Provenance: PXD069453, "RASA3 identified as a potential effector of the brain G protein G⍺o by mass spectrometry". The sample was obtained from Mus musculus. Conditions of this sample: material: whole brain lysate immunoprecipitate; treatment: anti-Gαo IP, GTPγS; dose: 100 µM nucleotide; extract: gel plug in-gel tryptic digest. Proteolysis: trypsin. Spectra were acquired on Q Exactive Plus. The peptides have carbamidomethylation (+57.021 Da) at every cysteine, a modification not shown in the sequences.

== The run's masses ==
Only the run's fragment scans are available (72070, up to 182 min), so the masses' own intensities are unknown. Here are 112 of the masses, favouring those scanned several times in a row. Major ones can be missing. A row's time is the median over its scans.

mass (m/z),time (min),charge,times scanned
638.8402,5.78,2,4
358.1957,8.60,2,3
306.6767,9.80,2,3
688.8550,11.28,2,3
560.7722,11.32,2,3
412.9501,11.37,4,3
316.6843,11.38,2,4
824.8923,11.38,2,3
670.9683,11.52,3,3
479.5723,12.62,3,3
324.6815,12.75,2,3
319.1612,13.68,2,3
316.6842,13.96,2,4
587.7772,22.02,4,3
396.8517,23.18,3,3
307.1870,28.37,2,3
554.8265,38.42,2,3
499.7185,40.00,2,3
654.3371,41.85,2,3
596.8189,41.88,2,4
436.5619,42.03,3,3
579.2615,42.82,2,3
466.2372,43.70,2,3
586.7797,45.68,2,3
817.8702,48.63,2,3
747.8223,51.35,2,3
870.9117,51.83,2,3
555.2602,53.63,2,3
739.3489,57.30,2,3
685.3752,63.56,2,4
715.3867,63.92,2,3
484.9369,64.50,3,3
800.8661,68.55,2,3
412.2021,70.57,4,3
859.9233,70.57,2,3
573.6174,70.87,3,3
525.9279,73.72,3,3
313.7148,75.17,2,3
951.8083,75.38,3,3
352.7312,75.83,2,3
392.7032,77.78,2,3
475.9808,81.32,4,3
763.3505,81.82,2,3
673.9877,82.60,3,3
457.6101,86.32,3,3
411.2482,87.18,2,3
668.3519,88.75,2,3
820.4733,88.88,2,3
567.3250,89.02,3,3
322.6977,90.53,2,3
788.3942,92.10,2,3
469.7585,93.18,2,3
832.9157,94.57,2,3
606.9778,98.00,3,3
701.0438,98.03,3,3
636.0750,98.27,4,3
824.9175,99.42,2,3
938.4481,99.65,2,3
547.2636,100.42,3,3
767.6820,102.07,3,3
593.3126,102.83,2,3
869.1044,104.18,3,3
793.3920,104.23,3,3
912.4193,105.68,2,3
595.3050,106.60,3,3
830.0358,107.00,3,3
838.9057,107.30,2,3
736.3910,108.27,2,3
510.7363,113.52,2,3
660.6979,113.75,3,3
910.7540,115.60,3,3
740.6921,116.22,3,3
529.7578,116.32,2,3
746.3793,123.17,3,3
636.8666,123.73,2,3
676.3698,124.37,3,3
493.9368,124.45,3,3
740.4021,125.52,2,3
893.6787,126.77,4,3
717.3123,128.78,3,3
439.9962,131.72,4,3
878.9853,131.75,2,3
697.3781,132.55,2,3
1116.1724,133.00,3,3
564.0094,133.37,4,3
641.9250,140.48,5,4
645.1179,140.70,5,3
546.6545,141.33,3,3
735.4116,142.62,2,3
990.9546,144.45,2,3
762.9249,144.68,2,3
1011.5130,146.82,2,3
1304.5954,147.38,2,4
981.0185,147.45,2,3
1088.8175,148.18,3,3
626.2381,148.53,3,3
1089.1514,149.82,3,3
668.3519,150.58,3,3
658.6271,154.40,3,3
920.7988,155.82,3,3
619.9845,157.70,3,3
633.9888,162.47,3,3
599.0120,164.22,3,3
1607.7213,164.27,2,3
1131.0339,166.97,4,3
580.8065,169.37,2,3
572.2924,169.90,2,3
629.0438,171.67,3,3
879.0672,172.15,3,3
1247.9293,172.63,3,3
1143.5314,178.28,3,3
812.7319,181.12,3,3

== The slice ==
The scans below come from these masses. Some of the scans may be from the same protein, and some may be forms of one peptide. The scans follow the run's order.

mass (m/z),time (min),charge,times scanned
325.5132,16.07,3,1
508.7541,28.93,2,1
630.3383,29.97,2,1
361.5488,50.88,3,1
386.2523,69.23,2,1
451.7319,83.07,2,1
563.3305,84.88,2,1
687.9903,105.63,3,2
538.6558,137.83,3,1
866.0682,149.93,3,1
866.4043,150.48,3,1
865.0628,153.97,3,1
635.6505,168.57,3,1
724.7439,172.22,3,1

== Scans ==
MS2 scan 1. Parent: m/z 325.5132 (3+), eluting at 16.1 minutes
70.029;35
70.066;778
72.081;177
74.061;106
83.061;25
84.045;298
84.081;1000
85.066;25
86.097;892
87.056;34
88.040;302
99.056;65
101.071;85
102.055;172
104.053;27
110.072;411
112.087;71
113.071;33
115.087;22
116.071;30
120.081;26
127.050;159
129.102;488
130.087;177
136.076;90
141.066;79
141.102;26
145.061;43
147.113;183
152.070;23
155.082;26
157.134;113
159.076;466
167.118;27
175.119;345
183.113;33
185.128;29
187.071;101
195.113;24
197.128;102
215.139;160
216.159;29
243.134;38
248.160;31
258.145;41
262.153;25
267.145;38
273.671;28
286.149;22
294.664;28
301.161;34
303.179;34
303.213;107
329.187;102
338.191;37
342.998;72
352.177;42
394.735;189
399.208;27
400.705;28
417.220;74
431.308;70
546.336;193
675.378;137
Best candidate: DALEDKKR (0.99)
From: Rho guanine nucleotide exchange factor 11 (Arhgef11, Q68FM7)
Interpreted peaks:
84.045 immonium E-H2O
84.081 immonium K-NH3
86.097 immonium L/I
88.040 a1
102.055 immonium E
112.087 immonium R-NH3
159.076 a2
175.119 y1
187.071 b2
216.159 y3²⁺
273.671 y4²⁺
303.213 y2
329.187 y5-H2O²⁺
338.191 y5²⁺
394.735 y6²⁺
431.308 y3
546.336 y4
675.378 y5

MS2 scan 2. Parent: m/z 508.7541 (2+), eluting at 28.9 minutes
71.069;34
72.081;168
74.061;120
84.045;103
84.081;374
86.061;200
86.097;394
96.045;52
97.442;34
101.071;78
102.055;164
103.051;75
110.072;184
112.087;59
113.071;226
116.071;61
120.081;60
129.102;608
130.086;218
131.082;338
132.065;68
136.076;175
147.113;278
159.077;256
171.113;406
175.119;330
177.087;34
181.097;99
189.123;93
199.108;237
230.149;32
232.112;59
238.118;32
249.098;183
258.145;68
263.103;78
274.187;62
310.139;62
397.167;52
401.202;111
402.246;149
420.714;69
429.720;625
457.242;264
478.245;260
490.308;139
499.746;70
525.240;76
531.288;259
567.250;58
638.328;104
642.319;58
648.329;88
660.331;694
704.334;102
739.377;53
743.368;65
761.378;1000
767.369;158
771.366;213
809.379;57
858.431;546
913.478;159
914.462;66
Best candidate: GTPTEEQVR (0.99)
From: RasGAP-activating-like protein 1 (Rasal1, Q9Z268)
Interpreted peaks:
72.081 immonium V
74.061 immonium T
84.045 immonium E-H2O
101.071 immonium Q
102.055 immonium E
112.087 immonium R-NH3
131.082 a2
159.077 b2
171.113 internal TP-CO
175.119 y1
181.097 internal TP-H2O
199.108 internal TP
238.118 b3-H2O
274.187 y2
402.246 y3
420.714 y7-H2O²⁺
429.720 y7²⁺
499.746 prec-H2O²⁺
531.288 y4
642.319 y5-H2O
660.331 y5
743.368 y6-H2O
761.378 y6
858.431 y7

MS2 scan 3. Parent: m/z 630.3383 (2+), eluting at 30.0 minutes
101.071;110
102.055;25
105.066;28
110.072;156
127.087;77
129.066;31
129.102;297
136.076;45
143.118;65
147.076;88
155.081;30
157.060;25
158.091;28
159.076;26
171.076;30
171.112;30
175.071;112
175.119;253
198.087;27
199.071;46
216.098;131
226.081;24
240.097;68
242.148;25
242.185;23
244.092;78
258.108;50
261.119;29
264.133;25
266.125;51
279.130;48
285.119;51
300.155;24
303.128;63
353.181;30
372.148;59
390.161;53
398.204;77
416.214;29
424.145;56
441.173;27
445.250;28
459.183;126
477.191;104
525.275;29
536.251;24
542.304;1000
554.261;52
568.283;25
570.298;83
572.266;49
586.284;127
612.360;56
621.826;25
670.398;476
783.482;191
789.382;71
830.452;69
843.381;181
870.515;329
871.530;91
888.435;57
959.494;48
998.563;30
Best candidate: SSSQSIKPGNVR (0.99)
From: Rho guanine nucleotide exchange factor 11 (Arhgef11, Q68FM7)
Interpreted peaks:
101.071 immonium Q
127.087 internal PG-CO
147.076 a2
155.081 internal PG
157.060 b2-H2O
158.091 y1-NH3
175.071 b2
175.119 y1
198.087 internal SQ-H2O
216.098 internal SQ
242.185 internal IK
244.092 b3-H2O
285.119 internal SSQ-H2O
303.128 internal SSQ
372.148 b4-H2O
390.161 b4
416.214 internal SQSI
445.250 y4
459.183 b5-H2O
477.191 b5
525.275 y5-NH3
542.304 y5
572.266 b6-H2O
621.826 prec-NH3²⁺
670.398 y6
783.482 y7
870.515 y8
998.563 y9

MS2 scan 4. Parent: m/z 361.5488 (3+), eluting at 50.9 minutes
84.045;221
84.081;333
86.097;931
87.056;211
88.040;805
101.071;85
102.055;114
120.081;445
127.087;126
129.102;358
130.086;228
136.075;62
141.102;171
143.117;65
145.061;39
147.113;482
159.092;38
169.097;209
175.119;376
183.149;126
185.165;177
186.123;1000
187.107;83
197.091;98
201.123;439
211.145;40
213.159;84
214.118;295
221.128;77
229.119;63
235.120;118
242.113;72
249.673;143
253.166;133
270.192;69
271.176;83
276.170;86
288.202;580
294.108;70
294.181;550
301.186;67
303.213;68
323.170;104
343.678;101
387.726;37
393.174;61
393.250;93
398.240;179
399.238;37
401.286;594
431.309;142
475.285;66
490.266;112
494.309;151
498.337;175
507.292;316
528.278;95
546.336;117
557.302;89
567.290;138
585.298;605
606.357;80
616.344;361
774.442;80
Best candidate: LREEGPIIR (0.99)
From: Rho guanine nucleotide exchange factor 11 (Arhgef11, Q68FM7)
Interpreted peaks:
84.045 immonium E-H2O
86.097 immonium L/I
102.055 immonium E
127.087 b2-NH3²⁺
175.119 y1
249.673 y4²⁺
253.166 b2-NH3
270.192 b2
271.176 y2-NH3
288.202 y2
399.238 b3
401.286 y3
498.337 y4
528.278 b4
557.302 a5
567.290 b5-H2O
585.298 b5

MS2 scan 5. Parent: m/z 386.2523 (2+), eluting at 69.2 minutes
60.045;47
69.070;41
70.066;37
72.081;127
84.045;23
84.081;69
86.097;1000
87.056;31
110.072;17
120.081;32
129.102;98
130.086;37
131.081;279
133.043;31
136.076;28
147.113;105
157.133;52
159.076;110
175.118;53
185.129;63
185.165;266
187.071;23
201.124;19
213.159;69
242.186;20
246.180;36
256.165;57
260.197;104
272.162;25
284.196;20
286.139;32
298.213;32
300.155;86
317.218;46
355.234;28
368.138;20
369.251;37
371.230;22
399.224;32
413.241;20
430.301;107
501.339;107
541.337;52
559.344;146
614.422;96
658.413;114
Best candidate: IVEGILK (0.95)
From: Elongin-B (Elob, P62869)
Interpreted peaks:
72.081 immonium V
84.045 immonium E-H2O
84.081 immonium K-NH3
86.097 immonium L/I
129.102 y1-H2O
130.086 y1-NH3
147.113 y1
185.165 a2
187.071 internal EG
213.159 b2
242.186 y2-H2O
260.197 y2
284.196 internal GIL
286.139 internal VEG
300.155 internal EGI
371.230 a4
399.224 b4
413.241 internal EGIL
430.301 y4
541.337 y5-H2O
559.344 y5
658.413 y6
Further peaks fit a co-eluting peptide: SALALAVK [z=2] - b2 159.076, y2 246.180, b3 272.162, y3 317.218, y5 501.339, y6 614.422

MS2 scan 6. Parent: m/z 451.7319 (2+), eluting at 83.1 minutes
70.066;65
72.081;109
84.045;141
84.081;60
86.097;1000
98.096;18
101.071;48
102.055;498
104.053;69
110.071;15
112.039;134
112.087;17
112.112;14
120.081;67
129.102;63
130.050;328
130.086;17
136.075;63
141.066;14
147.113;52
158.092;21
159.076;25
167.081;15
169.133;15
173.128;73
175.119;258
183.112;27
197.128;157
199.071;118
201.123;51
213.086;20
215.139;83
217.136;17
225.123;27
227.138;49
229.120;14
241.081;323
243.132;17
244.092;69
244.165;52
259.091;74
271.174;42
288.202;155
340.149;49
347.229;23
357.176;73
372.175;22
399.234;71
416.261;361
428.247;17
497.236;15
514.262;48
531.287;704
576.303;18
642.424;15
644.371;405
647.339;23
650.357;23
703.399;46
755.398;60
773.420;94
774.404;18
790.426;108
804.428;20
Best candidate: (ac)-SELDQLR (0.90)
From: Guanine nucleotide-binding protein G(I)/G(S)/G(T) subunit beta-1 (Gnb1, P62874)
Interpreted peaks:
84.045 immonium E-H2O
86.097 immonium L/I
101.071 immonium Q
102.055 a1
112.087 immonium R-NH3
130.050 b1
158.092 y1-NH3
175.119 y1
201.123 internal LD-CO
215.139 internal EL-CO
225.123 internal EL-H2O
229.120 internal LD
241.081 b2-H2O
243.132 internal EL
244.092 internal DQ
259.091 b2
271.174 y2-NH3
288.202 y2
357.176 internal LDQ
372.175 b3
399.234 y3-NH3
416.261 y3
514.262 y4-NH3
531.287 y4
644.371 y5
755.398 y6-H2O
773.420 y6

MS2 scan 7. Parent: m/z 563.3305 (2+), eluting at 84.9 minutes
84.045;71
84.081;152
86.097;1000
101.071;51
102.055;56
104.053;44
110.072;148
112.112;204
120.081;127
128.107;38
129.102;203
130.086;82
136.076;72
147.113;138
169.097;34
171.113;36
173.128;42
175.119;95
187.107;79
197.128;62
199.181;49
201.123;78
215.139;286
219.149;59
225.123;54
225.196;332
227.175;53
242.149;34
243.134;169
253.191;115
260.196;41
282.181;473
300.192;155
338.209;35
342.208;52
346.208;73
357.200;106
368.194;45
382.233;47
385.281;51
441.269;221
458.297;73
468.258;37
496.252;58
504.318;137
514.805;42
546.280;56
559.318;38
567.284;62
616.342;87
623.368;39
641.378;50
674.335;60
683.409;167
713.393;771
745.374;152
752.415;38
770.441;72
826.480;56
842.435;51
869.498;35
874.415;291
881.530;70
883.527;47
Best candidate: VSLLPGGGVGAAK (0.90)
From: Rho guanine nucleotide exchange factor 11 (Arhgef11, Q68FM7)
Interpreted peaks:
84.081 immonium K-NH3
86.097 immonium L/I
129.102 y1-H2O
130.086 y1-NH3
147.113 y1
169.097 b2-H2O
187.107 b2
199.181 internal LL-CO
201.123 y2-NH3
227.175 internal LL
282.181 b3-H2O
300.192 b3
346.208 y4
357.200 y9²⁺
368.194 internal PGGGV
559.318 y7
616.342 y8
713.393 y9
826.480 y10

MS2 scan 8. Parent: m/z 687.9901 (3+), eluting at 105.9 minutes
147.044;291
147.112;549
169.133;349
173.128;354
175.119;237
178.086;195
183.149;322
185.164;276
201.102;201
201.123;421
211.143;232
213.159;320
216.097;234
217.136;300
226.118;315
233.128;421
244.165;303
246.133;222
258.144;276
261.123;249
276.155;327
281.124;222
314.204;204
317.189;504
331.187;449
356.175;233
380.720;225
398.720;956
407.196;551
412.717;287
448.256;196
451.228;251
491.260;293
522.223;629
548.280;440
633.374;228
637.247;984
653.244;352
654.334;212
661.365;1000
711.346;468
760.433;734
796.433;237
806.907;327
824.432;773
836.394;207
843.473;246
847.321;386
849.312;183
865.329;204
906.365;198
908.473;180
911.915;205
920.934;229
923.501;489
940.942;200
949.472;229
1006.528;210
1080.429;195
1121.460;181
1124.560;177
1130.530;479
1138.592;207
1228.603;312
Best candidate: not identified

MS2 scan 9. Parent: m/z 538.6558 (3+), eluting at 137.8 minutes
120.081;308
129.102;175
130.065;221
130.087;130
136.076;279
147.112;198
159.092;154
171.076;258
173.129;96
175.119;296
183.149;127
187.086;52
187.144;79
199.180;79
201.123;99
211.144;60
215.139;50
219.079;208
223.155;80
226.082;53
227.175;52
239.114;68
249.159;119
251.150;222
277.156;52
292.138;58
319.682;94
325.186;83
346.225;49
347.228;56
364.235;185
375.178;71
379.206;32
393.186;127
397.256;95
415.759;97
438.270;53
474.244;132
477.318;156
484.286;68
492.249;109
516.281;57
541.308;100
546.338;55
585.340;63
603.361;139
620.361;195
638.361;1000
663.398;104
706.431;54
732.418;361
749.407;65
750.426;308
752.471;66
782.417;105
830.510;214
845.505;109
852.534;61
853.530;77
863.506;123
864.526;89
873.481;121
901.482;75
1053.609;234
Best candidate: HLILWSLLPGHTVK (0.99)
From: Rho guanine nucleotide exchange factor 11 (Arhgef11, Q68FM7)
Interpreted peaks:
129.102 y1-H2O
130.087 y1-NH3
147.112 y1
159.092 immonium W
173.129 internal SL-CO
183.149 internal LP-CO
199.180 internal LI-CO
201.123 internal SL
211.144 internal LP
223.155 a2
227.175 internal LI
239.114 internal HT
251.150 b2
292.138 internal PGH
319.682 y6²⁺
346.225 b3-H2O
347.228 y3
364.235 b3
393.186 internal PGHT
477.318 b4
484.286 y4
541.308 y5
638.361 y6
663.398 b5
732.418 b6-H2O
750.426 b6
845.505 b7-H2O
863.506 b7
864.526 y8

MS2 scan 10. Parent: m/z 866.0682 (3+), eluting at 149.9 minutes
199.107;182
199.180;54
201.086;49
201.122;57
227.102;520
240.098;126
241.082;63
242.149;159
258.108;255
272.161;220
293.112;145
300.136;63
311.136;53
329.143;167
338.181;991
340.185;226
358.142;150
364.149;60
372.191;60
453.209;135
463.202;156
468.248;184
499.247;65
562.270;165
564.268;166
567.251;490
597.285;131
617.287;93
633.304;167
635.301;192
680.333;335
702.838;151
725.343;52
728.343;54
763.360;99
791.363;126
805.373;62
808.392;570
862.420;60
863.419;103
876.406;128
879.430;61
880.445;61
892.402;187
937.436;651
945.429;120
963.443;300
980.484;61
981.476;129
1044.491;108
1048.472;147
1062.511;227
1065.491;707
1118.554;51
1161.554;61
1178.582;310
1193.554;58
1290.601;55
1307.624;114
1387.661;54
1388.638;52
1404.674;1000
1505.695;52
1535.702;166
Best candidate: no reliable match

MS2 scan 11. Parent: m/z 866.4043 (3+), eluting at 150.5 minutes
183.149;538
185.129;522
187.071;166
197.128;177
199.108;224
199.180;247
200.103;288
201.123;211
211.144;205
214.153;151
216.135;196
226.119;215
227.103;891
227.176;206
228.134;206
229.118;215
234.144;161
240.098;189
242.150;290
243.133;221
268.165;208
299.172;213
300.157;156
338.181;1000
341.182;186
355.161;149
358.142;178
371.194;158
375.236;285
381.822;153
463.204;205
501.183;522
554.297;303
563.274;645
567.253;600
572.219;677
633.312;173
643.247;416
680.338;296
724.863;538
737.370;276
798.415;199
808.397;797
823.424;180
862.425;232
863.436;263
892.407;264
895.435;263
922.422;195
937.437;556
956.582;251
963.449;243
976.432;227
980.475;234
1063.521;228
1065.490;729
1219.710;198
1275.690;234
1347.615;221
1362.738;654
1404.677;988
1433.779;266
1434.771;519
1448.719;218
Best candidate: SALYEAQEAVMPEIQEQINDYR (0.90)
From: Rho guanine nucleotide exchange factor 11 (Arhgef11, Q68FM7)
Interpreted peaks:
300.157 internal EAV
338.181 y2
358.142 internal MPE
371.194 internal EIQ
567.253 y4
680.338 y5
808.397 y6
892.407 b8
937.437 y7
963.449 b9
1065.490 y8
1404.677 y11

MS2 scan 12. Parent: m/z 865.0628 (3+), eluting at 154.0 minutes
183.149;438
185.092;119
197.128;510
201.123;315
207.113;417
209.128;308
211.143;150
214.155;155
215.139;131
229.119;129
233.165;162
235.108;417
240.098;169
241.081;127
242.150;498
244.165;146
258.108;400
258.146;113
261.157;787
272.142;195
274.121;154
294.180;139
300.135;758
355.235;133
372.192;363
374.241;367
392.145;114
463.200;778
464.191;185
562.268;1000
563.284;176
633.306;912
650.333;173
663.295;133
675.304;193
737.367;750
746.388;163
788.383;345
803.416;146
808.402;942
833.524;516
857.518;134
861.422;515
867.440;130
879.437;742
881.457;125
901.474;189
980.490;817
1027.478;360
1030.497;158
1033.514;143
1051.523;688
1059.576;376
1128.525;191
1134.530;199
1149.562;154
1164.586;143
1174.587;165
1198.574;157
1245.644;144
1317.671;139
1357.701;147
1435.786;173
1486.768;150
Best candidate: no peptide assigned

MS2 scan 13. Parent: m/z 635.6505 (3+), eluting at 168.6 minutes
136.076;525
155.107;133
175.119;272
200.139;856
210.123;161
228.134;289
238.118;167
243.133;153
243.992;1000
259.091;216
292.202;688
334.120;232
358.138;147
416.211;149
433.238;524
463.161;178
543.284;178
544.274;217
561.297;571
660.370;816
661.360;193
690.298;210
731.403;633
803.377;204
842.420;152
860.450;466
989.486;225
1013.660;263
Best candidate: NIWM(ox)ELLEEAVQNATK (0.98)
From: Rho guanine nucleotide exchange factor 11 (Arhgef11, Q68FM7)
Interpreted peaks:
200.139 a2
210.123 b2-H2O
228.134 b2
243.133 internal EL
259.091 internal EE
334.120 internal WM(ox)
416.211 y4-NH3
433.238 y4
463.161 internal WM(ox)E
543.284 y5-H2O
544.274 y5-NH3
561.297 y5
660.370 y6
690.298 b5
731.403 y7
803.377 b6
860.450 y8
989.486 y9

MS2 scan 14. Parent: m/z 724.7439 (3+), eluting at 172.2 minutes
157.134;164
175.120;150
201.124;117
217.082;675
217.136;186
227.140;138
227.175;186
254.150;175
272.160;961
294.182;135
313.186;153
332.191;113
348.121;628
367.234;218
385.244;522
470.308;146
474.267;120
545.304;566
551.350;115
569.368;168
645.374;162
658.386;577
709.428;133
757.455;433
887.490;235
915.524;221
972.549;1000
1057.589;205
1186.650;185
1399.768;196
Best candidate: SAILLASALCTVGSAVLAAAANK (0.90)
From: Proton myo-inositol cotransporter (Slc2a13, Q3UHK1)
Interpreted peaks:
201.124 internal TV
227.175 internal IL
254.150 b3-H2O
272.160 b3
332.191 y3
367.234 b4-H2O
385.244 b4
474.267 y5
545.304 y6
551.350 b6-H2O
569.368 b6
658.386 y7
709.428 b8-H2O
757.455 y8
915.524 y10
972.549 y11

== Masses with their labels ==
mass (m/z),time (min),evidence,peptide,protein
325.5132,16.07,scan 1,DALEDKKR,Arhgef11
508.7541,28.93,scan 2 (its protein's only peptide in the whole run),GTPTEEQVR,Rasal1 (rests on one peptide)
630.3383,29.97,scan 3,SSSQSIKPGNVR,Arhgef11
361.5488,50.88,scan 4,LREEGPIIR,Arhgef11
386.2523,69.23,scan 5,IVEGILK,Elob
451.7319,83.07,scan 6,(ac)-SELDQLR,Gnb1
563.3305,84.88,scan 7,VSLLPGGGVGAAK,Arhgef11
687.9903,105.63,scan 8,unlabelled,-
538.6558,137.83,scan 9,HLILWSLLPGHTVK,Arhgef11
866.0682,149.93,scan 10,unlabelled,-
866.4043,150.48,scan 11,SALYEAQEAVMPEIQEQINDYR,Arhgef11
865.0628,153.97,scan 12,unlabelled,-
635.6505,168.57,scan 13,NIWM(ox)ELLEEAVQNATK,Arhgef11
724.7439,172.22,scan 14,SAILLASALCTVGSAVLAAAANK,Slc2a13

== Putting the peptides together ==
- Scans 1, 3, 4, 7, 9, 11 and 13: 7 peptides of Rho guanine nucleotide exchange factor 11 (Arhgef11, Q68FM7). These scans cover residues 439-460, 566-573, 585-596, 829-837, 1098-1113, 1238-1251 and 1352-1364 of its 1552 residues.